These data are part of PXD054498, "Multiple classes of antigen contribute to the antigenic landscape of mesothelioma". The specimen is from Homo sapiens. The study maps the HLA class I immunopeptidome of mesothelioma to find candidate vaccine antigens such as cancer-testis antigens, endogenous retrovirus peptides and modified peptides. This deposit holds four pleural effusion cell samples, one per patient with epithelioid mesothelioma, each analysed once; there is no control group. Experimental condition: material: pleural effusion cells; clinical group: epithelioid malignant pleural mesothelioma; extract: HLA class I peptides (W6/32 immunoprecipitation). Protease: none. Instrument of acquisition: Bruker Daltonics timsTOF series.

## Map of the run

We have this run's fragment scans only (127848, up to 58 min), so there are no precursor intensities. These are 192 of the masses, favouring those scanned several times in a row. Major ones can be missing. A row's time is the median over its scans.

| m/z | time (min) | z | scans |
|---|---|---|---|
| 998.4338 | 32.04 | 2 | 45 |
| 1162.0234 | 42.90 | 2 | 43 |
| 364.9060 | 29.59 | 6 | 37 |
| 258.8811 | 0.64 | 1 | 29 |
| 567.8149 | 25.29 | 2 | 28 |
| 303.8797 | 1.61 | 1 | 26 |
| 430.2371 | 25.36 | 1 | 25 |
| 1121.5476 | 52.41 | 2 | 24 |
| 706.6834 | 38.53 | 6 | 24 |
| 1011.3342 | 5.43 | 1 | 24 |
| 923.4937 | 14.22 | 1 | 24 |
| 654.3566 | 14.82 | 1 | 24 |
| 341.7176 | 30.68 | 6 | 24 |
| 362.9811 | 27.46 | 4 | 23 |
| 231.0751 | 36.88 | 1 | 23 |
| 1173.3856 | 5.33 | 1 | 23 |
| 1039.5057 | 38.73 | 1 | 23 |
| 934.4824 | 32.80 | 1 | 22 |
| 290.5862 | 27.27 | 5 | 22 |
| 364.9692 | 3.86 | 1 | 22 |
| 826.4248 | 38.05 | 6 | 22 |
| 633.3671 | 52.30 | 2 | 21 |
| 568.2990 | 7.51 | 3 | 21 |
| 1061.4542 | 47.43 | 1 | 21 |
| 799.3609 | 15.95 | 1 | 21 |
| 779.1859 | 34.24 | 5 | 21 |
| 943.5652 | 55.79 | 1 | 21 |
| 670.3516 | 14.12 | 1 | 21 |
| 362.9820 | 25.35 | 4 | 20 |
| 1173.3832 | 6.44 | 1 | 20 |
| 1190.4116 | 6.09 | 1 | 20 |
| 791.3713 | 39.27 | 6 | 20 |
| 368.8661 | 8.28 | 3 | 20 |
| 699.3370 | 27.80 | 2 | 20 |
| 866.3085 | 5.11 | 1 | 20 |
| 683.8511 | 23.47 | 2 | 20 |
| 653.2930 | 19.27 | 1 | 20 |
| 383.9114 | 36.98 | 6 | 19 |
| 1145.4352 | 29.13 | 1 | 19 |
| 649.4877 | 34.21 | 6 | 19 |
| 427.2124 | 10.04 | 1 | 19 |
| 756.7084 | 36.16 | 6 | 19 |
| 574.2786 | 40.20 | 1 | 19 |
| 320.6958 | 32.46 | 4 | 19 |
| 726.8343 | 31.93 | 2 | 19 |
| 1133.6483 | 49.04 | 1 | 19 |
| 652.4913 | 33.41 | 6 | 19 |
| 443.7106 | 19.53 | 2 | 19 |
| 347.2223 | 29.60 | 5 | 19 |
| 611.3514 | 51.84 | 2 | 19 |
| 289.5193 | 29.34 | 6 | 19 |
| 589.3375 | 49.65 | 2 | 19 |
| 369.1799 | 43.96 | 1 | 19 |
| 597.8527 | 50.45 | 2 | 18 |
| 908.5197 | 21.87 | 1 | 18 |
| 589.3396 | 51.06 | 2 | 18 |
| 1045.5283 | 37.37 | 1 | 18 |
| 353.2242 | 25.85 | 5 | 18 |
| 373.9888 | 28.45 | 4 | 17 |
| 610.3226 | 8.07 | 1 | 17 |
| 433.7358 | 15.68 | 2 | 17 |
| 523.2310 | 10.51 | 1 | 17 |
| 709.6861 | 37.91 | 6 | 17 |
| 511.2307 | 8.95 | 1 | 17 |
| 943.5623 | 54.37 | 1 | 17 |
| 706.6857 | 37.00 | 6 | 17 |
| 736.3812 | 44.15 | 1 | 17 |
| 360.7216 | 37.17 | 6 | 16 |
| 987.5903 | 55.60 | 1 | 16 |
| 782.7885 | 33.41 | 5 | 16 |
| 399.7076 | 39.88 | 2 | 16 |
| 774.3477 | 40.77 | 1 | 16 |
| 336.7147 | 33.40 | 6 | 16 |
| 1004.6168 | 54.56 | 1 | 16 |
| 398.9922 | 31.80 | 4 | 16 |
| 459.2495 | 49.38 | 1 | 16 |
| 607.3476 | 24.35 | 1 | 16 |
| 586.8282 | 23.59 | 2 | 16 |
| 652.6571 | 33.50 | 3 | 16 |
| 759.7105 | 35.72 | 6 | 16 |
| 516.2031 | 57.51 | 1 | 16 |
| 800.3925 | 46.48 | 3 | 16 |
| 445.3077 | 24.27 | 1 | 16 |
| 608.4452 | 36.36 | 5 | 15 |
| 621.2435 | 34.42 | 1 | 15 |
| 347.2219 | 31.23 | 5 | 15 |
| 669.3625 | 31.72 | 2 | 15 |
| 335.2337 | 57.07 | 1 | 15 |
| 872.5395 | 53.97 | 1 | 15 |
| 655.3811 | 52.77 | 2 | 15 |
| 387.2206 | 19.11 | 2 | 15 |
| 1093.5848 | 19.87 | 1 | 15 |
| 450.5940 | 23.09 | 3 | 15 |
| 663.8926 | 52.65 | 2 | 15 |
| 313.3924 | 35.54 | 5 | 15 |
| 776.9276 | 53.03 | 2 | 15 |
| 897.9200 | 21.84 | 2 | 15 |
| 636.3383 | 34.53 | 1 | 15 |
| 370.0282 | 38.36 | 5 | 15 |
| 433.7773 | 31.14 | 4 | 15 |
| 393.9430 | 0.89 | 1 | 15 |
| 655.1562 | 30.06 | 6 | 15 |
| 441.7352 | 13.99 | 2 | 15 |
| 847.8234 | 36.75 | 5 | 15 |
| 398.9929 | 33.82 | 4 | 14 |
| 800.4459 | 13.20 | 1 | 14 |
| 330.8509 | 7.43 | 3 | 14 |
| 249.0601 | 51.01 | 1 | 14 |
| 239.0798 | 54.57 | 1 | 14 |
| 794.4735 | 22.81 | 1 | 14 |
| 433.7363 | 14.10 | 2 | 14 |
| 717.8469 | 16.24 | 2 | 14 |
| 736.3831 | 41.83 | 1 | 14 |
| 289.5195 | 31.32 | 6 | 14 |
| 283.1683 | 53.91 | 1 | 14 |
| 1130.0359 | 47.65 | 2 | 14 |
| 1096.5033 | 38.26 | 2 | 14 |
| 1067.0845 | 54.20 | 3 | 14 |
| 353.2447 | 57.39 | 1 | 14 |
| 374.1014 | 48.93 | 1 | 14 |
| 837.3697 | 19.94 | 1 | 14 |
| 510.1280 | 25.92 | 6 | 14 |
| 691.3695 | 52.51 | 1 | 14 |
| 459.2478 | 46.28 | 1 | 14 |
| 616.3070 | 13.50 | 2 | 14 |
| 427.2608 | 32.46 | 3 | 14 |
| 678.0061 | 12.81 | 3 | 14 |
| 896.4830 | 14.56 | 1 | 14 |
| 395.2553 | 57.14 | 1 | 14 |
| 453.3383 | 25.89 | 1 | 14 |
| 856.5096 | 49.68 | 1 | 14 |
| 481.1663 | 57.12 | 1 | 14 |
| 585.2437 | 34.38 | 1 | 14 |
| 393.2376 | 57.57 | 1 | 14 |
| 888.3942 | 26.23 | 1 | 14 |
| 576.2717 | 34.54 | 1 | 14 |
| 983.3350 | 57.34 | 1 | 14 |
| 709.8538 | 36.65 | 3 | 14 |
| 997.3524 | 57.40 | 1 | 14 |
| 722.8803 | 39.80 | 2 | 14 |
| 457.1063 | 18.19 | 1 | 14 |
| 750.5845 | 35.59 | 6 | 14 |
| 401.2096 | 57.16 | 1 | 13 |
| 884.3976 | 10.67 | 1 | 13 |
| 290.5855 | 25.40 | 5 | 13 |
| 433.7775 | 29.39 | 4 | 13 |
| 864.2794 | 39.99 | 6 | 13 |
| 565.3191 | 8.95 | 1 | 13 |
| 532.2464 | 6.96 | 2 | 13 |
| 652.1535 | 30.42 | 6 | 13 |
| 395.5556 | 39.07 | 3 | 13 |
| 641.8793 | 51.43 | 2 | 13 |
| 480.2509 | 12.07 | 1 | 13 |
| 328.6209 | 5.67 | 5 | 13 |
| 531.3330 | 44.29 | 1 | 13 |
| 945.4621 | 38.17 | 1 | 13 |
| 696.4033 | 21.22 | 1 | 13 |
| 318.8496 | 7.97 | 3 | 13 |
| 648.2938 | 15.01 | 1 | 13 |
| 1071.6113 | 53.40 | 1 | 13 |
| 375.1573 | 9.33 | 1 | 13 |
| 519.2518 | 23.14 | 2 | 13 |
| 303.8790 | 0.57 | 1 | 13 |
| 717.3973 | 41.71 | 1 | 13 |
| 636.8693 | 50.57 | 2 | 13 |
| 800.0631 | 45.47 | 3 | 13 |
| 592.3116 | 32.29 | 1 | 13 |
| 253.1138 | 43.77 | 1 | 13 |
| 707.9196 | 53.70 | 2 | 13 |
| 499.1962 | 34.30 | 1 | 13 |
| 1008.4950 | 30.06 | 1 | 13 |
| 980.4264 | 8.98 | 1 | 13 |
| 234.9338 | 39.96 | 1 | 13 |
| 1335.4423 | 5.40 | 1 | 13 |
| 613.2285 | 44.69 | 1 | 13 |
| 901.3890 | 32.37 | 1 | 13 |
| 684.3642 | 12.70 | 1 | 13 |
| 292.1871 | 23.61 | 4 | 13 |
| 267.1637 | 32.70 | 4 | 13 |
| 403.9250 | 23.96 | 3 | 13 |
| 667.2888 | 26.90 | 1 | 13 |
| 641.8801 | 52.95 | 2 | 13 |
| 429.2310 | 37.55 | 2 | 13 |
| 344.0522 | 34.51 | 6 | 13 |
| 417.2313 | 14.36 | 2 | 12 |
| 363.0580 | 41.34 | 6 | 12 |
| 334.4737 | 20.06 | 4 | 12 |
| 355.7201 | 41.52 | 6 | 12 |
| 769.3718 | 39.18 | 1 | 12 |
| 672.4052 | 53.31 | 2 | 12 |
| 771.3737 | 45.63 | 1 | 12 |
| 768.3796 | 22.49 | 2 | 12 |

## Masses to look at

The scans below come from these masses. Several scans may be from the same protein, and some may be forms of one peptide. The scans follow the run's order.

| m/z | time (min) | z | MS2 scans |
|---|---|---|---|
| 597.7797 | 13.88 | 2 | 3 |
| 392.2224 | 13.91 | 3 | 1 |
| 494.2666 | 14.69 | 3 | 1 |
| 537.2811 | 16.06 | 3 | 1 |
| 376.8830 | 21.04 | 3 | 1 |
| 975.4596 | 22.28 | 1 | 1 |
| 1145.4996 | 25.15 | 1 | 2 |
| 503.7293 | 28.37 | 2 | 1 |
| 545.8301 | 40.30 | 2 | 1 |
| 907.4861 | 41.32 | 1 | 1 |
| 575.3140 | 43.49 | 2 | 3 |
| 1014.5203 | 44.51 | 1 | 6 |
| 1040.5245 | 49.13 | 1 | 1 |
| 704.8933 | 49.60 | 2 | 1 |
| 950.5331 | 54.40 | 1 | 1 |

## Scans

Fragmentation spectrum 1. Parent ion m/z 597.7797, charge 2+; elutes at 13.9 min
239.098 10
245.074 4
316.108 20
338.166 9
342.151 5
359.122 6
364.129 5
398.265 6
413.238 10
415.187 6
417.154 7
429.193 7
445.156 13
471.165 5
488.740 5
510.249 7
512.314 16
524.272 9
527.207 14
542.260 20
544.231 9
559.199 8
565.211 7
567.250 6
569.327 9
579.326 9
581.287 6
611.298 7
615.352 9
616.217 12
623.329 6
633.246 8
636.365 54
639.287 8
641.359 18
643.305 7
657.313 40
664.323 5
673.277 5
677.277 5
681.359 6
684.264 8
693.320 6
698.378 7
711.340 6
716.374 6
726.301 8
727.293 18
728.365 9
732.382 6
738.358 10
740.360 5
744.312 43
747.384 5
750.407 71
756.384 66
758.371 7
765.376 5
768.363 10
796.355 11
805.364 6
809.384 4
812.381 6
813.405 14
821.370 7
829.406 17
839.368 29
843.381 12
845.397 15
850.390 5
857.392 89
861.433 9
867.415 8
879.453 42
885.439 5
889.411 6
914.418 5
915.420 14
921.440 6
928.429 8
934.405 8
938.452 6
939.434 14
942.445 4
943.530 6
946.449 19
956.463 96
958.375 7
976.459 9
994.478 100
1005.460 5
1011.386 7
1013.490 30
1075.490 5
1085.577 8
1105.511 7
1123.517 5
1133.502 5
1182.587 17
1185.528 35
Peak identities:
239.10,y2
245.07,internal ED
316.11,b3
338.17,y3
359.12,internal DEN
417.15,a4
429.19,b8 2+
445.16,b4
488.74,y9-H2O 2+
559.20,b5
616.22,b6
636.37,y6
726.30,b7-H2O
727.29,b7-NH3
744.31,b7
750.41,y7
829.41,a8
839.37,b8-H2O
857.39,b8
861.43,y8-H2O
879.45,y8
938.45,b9-H2O
939.43,b9-NH3
956.46,b9
976.46,y9-H2O
994.48,y9
1013.49,b10
1105.51,y10-H2O
1123.52,y10
Possible peptides:
* AEDENGKIVGY (99%)
Source protein: N-alpha-acetyltransferase 10 (NAA10, P41227)

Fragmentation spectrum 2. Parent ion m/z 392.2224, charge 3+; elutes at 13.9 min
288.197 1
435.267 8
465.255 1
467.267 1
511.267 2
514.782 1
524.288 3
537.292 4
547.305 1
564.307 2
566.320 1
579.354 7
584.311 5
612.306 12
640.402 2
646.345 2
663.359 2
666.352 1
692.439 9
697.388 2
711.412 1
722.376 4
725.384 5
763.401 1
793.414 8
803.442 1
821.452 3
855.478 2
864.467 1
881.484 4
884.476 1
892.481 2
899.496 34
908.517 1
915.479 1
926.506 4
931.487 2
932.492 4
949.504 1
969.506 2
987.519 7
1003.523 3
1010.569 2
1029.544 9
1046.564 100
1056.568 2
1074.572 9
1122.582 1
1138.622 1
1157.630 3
Peak identities:
435.27,y3
514.78,y9-H2O 2+
564.31,y4
612.31,internal PRAGTE
722.38,y6
793.41,y7
932.49,y8-NH3
949.50,y8
1029.54,y9-NH3
1046.56,y9
Possible peptides:
* KPRAGTEIRF (99%)
Source protein: Protein AAR2 homolog (AAR2, Q9Y312)

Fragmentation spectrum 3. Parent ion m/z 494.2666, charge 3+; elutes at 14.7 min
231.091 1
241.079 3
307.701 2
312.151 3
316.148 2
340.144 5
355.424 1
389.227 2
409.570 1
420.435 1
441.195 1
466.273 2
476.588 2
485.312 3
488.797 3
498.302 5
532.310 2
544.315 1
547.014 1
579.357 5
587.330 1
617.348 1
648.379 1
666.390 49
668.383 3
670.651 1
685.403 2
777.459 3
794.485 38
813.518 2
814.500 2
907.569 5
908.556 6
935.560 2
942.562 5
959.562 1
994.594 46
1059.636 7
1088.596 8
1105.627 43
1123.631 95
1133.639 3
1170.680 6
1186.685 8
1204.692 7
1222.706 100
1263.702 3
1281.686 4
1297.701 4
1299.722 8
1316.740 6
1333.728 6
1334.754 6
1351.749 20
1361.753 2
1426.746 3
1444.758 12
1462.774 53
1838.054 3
Peak identities:
241.08,b2-H2O
316.15,internal VES
340.14,b3-H2O
389.23,y6-NH3 2+
466.27,y3
485.31,internal KSIR
488.80,y8-H2O 2+
579.36,y4
648.38,y5-H2O
666.39,y5
777.46,y6-NH3
794.49,y6
907.57,y7
994.59,y8
1105.63,y9-H2O
1123.63,y9
1204.69,y10-H2O
1222.71,y10
1299.72,b11
1333.73,y11-H2O
1351.75,y11
Possible peptides:
* EEVESLKSIRKY (99%)
Source protein: Pantothenate kinase 2, mitochondrial (PANK2, Q9BZ23) (or a close relative)

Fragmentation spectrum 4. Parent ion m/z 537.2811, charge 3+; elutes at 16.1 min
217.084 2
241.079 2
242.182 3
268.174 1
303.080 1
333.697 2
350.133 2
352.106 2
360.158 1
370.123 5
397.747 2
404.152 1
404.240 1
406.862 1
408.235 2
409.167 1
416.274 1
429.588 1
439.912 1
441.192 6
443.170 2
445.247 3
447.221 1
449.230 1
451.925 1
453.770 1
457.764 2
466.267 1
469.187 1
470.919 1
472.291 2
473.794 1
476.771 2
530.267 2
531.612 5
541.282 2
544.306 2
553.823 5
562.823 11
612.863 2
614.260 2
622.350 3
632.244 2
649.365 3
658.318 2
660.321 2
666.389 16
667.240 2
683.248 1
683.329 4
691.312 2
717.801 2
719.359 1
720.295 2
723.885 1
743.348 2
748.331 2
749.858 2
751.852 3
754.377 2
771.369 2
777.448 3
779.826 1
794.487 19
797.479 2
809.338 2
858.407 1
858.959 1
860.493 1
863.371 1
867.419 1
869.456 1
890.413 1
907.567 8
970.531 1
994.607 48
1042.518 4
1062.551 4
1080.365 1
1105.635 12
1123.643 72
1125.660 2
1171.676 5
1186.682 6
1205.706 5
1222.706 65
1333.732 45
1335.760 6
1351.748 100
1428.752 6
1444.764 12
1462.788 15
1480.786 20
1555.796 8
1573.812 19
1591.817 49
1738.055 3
Compared with scan 3, this peptide measures about 129.04 Da heavier. Recurring here: scan 3's y3, y5, y6, y7, y8, y9, y10 and y11. Moved by the same mass: that scan's b11 to 1428.75 (b12 here).
Peak identities:
217.08,internal ES
241.08,b2-H2O
242.18,internal LK
333.70,y5 2+
370.12,b3-H2O
397.75,y6 2+
408.24,y10 3+
466.27,y3
469.19,b4-H2O
531.61,prec-NH3 3+
649.37,y5-NH3
666.39,y5
777.45,y6-NH3
794.49,y6
907.57,y7
994.61,y8
1105.64,y9-H2O
1123.64,y9
1222.71,y10
1333.73,y11-H2O
1351.75,y11
1428.75,b12
1462.79,y12-H2O
1480.79,y12
Possible peptides:
* EEEVESLKSIRKY (99%)
Source protein: Pantothenate kinase 2, mitochondrial (PANK2, Q9BZ23)

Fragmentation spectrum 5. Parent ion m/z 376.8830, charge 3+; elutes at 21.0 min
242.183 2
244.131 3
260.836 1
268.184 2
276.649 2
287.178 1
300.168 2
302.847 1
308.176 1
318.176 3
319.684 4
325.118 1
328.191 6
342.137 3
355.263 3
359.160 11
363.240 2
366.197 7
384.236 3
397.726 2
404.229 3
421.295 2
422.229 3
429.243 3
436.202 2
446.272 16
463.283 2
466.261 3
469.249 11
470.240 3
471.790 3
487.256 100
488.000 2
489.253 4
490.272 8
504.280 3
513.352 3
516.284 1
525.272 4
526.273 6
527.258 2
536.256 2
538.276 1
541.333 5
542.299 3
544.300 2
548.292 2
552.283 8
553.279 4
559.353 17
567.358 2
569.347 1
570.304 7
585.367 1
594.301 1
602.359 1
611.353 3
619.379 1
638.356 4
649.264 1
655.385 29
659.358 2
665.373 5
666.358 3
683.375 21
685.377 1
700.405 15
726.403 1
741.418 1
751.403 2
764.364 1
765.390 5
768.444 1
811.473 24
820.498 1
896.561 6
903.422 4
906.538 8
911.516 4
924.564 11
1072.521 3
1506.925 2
Peak identities:
244.13,b2
276.65,b5-H2O 2+
429.24,y3-NH3
446.27,y3
469.25,b4
542.30,a5
552.28,b5-H2O
553.28,b5-NH3
559.35,y4
570.30,b5
655.39,a6
665.37,b6-H2O
666.36,b6-NH3
683.38,b6
896.56,a8
906.54,b8-H2O
924.56,b8
Possible peptides:
* DKQPTILKW (85%)
Source protein: Mediator of RNA polymerase II transcription subunit 16 (MED16, Q9Y2X0)

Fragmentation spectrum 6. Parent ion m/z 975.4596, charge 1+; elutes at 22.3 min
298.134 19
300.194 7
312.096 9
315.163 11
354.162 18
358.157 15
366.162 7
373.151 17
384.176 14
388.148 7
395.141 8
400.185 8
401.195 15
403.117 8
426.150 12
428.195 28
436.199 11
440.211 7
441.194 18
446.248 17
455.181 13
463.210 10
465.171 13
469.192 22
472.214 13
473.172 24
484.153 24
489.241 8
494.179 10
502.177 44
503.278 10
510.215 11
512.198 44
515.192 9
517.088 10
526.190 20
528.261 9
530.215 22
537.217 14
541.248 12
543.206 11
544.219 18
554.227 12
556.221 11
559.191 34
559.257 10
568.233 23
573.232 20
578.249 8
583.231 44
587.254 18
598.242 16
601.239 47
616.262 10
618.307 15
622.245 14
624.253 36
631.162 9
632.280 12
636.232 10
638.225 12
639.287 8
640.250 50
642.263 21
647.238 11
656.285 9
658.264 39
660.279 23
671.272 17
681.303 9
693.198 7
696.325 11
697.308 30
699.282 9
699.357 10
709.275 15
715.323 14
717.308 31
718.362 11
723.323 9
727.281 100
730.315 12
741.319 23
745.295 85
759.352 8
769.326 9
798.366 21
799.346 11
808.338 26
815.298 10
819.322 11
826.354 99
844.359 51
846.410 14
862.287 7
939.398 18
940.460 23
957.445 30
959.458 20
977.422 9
Peak identities:
300.19,y3-H2O
315.16,internal AGSV
358.16,b3
446.25,y5
473.17,b4
503.28,y6
512.20,b5-H2O
530.22,b5
583.23,b6-H2O
601.24,b6
618.31,y7
640.25,b7-H2O
658.26,b7
699.36,y8-H2O
727.28,b8-H2O
745.30,b8
826.35,b9-H2O
844.36,b9
846.41,y9
957.45,prec-H2O
Possible peptides:
* EEVDGAGSVI (98%)
Source protein: Nucleus accumbens-associated protein 2 (NACC2, Q96BF6)

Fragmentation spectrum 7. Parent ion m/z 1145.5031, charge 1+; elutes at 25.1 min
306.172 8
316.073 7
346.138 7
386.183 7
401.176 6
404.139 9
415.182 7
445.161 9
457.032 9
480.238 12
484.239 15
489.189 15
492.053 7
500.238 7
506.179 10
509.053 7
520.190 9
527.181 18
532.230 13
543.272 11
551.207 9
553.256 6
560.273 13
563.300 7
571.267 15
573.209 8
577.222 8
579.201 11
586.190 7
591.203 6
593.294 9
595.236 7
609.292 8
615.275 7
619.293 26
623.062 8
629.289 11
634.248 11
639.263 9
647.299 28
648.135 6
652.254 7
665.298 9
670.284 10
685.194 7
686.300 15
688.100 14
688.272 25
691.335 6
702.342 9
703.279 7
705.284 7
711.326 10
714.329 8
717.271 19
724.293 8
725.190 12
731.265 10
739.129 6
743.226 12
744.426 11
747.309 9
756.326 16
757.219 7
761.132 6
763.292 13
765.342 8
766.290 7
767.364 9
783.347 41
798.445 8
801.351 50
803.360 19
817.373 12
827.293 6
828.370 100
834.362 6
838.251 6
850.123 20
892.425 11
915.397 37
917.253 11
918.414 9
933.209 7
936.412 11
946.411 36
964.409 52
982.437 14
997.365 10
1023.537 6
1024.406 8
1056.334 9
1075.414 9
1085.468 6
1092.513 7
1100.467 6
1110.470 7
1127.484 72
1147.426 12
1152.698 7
Peak identities:
415.18,b4
484.24,internal PDTGL
647.30,internal PDTGLY
688.27,b7
783.35,b8-H2O
801.35,b8
828.37,y7
915.40,y8
936.41,a9
946.41,b9-H2O
964.41,b9
1127.48,prec-H2O
Possible peptides:
* TESPDTGLYY (99%)
Source protein: Nucleobindin-1 (NUCB1, Q02818)

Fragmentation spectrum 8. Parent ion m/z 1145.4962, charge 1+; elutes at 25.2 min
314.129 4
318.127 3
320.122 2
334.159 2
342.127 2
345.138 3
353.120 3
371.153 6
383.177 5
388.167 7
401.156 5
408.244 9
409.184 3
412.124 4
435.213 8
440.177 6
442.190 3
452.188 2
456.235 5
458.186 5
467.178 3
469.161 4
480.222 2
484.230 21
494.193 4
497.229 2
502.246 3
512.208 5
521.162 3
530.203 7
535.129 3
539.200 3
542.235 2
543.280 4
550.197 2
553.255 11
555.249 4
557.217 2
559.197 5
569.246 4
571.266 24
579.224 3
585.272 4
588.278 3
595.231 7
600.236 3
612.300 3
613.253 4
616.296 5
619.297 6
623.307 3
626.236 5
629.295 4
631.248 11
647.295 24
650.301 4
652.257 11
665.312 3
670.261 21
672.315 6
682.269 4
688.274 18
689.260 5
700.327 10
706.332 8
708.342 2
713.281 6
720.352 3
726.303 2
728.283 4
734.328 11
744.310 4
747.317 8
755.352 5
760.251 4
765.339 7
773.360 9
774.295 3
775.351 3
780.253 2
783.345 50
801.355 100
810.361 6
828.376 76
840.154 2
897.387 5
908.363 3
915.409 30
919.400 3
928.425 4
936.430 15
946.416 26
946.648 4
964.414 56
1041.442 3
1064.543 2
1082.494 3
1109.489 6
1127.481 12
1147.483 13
The same precursor as scan 7 and at about the same time. Shared peaks include scan 7's b7, b8, b9, y7 and y8.
Peak identities:
314.13,internal ESP
318.13,b3
345.14,y2
371.15,internal PDTG
435.21,internal TGLY
484.23,internal PDTGL
497.23,y4-H2O
512.21,b5-H2O
530.20,b5
613.25,b6-H2O
616.30,y5
631.25,b6
647.30,internal PDTGLY
670.26,b7-H2O
688.27,b7
773.36,a8
783.35,b8-H2O
801.36,b8
810.36,y7-H2O
828.38,y7
897.39,y8-H2O
915.41,y8
936.43,a9
946.42,b9-H2O
964.41,b9
1127.48,prec-H2O
Possible peptides:
* TESPDTGLYY (99%)
Source protein: Nucleobindin-1 (NUCB1, Q02818)

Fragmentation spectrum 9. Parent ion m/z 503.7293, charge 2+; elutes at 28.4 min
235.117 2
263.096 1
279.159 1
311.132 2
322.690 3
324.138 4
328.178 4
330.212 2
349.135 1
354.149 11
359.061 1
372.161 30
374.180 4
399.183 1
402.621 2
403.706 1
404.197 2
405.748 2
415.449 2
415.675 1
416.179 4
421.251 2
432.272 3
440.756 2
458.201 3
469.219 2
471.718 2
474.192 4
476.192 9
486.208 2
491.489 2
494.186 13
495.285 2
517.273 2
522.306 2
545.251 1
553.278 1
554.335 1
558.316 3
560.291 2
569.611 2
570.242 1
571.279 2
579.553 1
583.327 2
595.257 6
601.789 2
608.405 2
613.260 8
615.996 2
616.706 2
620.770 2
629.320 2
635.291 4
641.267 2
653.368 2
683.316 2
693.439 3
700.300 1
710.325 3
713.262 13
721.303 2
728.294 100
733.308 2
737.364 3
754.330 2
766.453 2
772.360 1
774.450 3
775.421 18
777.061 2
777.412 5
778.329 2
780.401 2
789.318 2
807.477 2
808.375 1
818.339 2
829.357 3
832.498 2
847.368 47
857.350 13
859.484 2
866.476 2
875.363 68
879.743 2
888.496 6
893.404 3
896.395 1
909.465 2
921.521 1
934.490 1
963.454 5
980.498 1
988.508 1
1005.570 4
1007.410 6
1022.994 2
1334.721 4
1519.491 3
Peak identities:
235.12,b2
263.10,internal DF
279.16,y2
354.15,b3-H2O
372.16,b3
469.22,b4
595.26,b6-H2O
613.26,b6
635.29,y6
700.30,a7
728.29,b7
754.33,y7-H2O
772.36,y7
847.37,a8
857.35,b8-H2O
875.36,b8
Possible peptides:
* SFHPSGDFI (99%)
Source protein: Cleavage stimulation factor subunit 1 (CSTF1, Q05048)

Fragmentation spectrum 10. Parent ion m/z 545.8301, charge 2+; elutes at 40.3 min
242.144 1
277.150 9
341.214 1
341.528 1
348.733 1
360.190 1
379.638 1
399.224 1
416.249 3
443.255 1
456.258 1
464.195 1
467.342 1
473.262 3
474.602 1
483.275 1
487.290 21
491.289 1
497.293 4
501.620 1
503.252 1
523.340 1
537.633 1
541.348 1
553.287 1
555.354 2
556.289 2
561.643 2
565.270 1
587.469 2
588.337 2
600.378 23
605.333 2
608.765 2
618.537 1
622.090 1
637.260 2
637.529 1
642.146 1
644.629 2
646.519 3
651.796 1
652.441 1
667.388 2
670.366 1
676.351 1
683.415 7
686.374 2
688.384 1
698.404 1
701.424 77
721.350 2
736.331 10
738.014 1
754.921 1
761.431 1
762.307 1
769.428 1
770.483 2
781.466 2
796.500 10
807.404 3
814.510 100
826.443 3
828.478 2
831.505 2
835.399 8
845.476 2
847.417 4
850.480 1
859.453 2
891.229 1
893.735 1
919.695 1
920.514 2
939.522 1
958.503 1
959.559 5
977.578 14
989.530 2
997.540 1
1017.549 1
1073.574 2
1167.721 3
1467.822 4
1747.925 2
Peak identities:
242.14,y2-H2O
277.15,b2
399.22,y3-NH3
416.25,y3
473.26,b4-H2O
487.29,y4
491.29,b4
600.38,y5
683.42,y6-H2O
701.42,y6
796.50,y7-H2O
814.51,y7
831.51,b7
959.56,b8
977.58,y8
Possible peptides:
* LYLTIARQL (99%)
Source protein: F-box only protein 21 (FBXO21, O94952)

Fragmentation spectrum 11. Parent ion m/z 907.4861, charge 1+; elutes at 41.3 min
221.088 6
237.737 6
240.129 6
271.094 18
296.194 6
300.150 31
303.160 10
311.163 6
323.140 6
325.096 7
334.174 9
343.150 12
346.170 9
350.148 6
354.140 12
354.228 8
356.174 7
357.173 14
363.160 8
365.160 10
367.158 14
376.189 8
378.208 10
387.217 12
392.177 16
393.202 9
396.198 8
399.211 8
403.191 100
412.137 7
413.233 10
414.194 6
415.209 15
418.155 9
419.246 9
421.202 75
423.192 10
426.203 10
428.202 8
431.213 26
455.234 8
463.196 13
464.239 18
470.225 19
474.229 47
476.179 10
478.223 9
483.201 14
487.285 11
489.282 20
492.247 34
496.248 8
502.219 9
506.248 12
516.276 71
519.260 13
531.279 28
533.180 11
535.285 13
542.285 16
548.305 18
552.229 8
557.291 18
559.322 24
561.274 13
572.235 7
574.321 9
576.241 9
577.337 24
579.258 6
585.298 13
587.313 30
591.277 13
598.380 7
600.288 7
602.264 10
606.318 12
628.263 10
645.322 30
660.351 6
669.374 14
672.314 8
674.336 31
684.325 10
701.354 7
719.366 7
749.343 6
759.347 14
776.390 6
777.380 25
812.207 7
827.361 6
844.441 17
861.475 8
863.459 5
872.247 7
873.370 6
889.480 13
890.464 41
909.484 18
Peak identities:
221.09,b2
303.16,y3
334.17,b3
357.17,y4-NH3
403.19,b4-H2O
421.20,b4
487.29,y5
516.28,b5-H2O
557.29,y6-NH3
574.32,y6
587.31,b6-H2O
669.37,y7-H2O
701.35,b7-H2O
719.37,b7
759.35,b8-NH3
776.39,b8
889.48,prec-H2O
890.46,prec-NH3
Possible peptides:
* GYISIANGL (99%)
Source protein: Cleavage stimulation factor subunit 1 (CSTF1, Q05048)

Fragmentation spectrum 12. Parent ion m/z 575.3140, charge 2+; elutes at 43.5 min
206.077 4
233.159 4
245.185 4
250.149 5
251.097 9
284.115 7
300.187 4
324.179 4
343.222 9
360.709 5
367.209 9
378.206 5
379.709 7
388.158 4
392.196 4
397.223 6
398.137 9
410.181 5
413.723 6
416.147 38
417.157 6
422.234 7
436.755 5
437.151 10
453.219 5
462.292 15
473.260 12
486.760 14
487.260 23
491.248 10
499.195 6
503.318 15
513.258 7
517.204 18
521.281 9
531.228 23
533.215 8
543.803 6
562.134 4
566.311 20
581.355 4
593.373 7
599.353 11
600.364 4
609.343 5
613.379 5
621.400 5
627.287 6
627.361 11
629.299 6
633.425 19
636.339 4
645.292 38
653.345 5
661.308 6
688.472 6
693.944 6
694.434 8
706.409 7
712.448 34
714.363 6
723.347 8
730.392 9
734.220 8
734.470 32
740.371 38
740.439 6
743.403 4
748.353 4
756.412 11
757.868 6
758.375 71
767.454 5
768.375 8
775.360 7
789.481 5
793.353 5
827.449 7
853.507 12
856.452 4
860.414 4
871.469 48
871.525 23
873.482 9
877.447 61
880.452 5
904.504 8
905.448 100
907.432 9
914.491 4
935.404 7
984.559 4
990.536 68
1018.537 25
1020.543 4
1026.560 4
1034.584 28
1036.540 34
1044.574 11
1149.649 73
Peak identities:
245.19,y2
251.10,a2
367.21,internal HTK
388.16,a3
398.14,b3-H2O
416.15,b3
417.16,b3 iso1
453.22,b7 2+
499.20,b4-H2O
517.20,b4
566.31,prec-H2O 2+
627.29,b5-H2O
633.43,y5
645.29,b5
734.47,y6
740.37,b6-H2O
758.38,b6
853.51,y7-H2O
871.53,y7
877.45,a7
905.45,b7
990.54,a8
1018.54,b8
1034.58,y8
Possible peptides:
* DYHTKLFLI (99%)
Source protein: Mediator of RNA polymerase II transcription subunit 16 (MED16, Q9Y2X0)

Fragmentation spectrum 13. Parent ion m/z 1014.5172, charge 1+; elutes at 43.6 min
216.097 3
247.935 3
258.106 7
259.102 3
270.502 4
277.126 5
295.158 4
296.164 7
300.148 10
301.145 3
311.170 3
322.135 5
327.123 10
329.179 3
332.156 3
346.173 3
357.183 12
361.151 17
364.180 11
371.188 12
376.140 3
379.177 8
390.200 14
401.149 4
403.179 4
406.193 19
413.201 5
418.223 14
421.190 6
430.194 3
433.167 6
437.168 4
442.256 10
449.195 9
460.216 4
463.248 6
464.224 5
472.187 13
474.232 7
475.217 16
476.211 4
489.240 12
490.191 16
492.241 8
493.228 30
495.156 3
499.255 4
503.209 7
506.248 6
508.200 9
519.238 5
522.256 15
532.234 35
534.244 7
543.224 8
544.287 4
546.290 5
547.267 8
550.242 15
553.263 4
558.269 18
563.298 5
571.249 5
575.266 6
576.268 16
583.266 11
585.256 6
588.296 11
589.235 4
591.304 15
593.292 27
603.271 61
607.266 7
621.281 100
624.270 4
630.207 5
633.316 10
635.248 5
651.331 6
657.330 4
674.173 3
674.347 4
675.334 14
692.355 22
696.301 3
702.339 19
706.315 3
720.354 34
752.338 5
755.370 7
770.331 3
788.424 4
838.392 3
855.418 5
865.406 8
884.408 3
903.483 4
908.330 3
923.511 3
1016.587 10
Peak identities:
258.11,internal EGA
295.16,y2
300.15,internal LEG
364.18,b3
371.19,internal LEGA
406.19,internal YLE
475.22,b4-H2O
493.23,b4
522.26,a5
532.23,b5-H2O
550.24,b5
593.29,a6
603.27,b6-H2O
621.28,b6
633.32,y6-H2O
651.33,y6
692.36,a7
702.34,b7-H2O
720.35,b7
865.41,b8-H2O
Possible peptides:
* SYLEGAVYI (99%)
Source protein: F-box only protein 21 (FBXO21, O94952)

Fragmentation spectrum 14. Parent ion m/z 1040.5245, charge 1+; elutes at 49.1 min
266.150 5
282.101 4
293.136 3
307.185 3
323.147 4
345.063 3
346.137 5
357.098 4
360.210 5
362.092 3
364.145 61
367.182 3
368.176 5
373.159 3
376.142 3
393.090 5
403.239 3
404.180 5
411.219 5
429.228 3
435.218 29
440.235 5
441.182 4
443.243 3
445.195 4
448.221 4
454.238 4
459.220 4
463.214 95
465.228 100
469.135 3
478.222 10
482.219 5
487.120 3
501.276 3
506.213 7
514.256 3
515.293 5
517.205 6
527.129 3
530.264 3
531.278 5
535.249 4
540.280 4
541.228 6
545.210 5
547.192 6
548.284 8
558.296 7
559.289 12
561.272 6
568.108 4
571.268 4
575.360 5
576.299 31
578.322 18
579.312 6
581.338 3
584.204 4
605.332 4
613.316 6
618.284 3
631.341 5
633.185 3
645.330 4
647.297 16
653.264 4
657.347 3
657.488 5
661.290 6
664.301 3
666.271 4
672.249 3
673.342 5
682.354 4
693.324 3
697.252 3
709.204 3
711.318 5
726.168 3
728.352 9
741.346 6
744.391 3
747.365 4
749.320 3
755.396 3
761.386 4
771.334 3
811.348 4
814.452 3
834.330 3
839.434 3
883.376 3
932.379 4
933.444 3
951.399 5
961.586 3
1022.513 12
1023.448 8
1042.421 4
Peak identities:
364.15,b3
368.18,y3
435.22,a4
445.20,b4-H2O
463.21,b4
465.23,y4
558.30,b5-H2O
576.30,b5
578.32,y5
673.34,b6
1022.51,prec-H2O
Possible peptides:
* SEFVIPSVY (99%)
Source protein: E3 ubiquitin-protein ligase makorin-2 (MKRN2, Q9H000)

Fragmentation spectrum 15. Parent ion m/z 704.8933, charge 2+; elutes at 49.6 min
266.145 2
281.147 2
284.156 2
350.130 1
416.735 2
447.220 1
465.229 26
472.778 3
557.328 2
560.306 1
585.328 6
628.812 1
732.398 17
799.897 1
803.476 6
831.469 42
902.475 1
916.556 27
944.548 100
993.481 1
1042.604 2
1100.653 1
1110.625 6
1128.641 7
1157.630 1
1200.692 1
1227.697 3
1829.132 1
Relative to scan 14, the neutral mass is about 368.25 Da heavier. Shared peaks include scan 14's y4. Shifted by that mass: that scan's b3 to 732.40 (b6 here), b4 to 831.47 (b7 here), b5 to 944.55 (b8 here).
Peak identities:
266.15,internal PSV-H2O
281.15,y2
284.16,internal PSV
447.22,y4-H2O
465.23,y4
472.78,b8 2+
557.33,a5
560.31,y5-H2O
585.33,b5
732.40,b6
803.48,a7
831.47,b7
916.56,a8
944.55,b8
1110.63,b10-H2O
1128.64,b10
1227.70,b11
Possible peptides:
* RVISEFVIPSVY (95%)
Source protein: E3 ubiquitin-protein ligase makorin-2 (MKRN2, Q9H000)

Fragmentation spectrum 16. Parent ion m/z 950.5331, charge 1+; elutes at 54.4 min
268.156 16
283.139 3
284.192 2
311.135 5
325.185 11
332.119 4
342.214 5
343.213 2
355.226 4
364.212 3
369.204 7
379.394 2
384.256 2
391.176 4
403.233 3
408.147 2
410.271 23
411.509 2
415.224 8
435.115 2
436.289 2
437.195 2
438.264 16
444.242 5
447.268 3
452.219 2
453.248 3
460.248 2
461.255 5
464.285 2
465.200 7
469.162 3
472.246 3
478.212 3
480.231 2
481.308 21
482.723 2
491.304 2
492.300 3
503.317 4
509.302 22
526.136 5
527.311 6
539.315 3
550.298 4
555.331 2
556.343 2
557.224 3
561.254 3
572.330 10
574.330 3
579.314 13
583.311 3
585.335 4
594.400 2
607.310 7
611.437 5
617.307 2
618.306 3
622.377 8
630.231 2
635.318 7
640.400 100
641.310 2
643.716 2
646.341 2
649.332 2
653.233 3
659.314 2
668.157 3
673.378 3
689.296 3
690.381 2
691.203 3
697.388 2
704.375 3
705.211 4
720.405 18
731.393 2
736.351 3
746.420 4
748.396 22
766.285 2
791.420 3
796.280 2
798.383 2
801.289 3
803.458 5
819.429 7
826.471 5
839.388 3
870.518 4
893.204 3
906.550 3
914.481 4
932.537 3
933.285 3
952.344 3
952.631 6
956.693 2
Peak identities:
283.14,a2
284.19,internal LGL
311.14,b2
325.19,internal PGLG
355.23,y4-H2O
438.26,internal PGLGL
465.20,b4
509.30,internal PGLGLA
607.31,a6
617.31,b6-H2O
635.32,b6
640.40,y7
720.41,a7
748.40,b7
803.46,y8
819.43,b8
Possible peptides:
* FYPGLGLAL (99%)
Source protein: Mediator of RNA polymerase II transcription subunit 16 (MED16, Q9Y2X0)

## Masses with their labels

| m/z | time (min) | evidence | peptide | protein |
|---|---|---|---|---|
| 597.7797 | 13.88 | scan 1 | AEDENGKIVGY | NAA10 |
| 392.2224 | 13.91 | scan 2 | KPRAGTEIRF | AAR2 |
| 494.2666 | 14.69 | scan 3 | EEVESLKSIRKY | PANK2 (or a close relative) |
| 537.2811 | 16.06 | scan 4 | EEEVESLKSIRKY | PANK2 |
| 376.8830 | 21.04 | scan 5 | DKQPTILKW | MED16 |
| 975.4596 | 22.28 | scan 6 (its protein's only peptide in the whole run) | EEVDGAGSVI | NACC2 (rests on one peptide) |
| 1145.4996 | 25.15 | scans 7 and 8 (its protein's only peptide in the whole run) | TESPDTGLYY | NUCB1 (rests on one peptide) |
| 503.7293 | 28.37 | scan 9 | SFHPSGDFI | CSTF1 |
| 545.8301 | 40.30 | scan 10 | LYLTIARQL | FBXO21 |
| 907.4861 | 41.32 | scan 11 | GYISIANGL | CSTF1 |
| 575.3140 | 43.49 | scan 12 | DYHTKLFLI | MED16 |
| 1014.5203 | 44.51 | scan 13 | SYLEGAVYI | FBXO21 |
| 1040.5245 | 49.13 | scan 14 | SEFVIPSVY | MKRN2 |
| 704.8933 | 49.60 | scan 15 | RVISEFVIPSVY | MKRN2 |
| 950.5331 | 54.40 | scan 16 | FYPGLGLAL | MED16 |

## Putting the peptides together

- Scans 3 and 4: 2 peptides of Pantothenate kinase 2, mitochondrial (PANK2, Q9BZ23). These scans cover residues 239-251 of its 570 residues. 1 of the peptides could also come from a close relative.
- Scans 5, 12 and 16: 3 peptides of Mediator of RNA polymerase II transcription subunit 16 (MED16, Q9Y2X0). These scans cover residues 331-339, 376-384 and 546-554 of its 877 residues.
- Scans 9 and 11: 2 peptides of Cleavage stimulation factor subunit 1 (CSTF1, Q05048). These scans cover residues 26-34 and 224-232 of its 431 residues.
- Scans 10 and 13: 2 peptides of F-box only protein 21 (FBXO21, O94952). These scans cover residues 194-202 and 307-315 of its 628 residues.
- Scans 14 and 15: 2 peptides of E3 ubiquitin-protein ligase makorin-2 (MKRN2, Q9H000). These scans cover residues 292-303 of its 416 residues.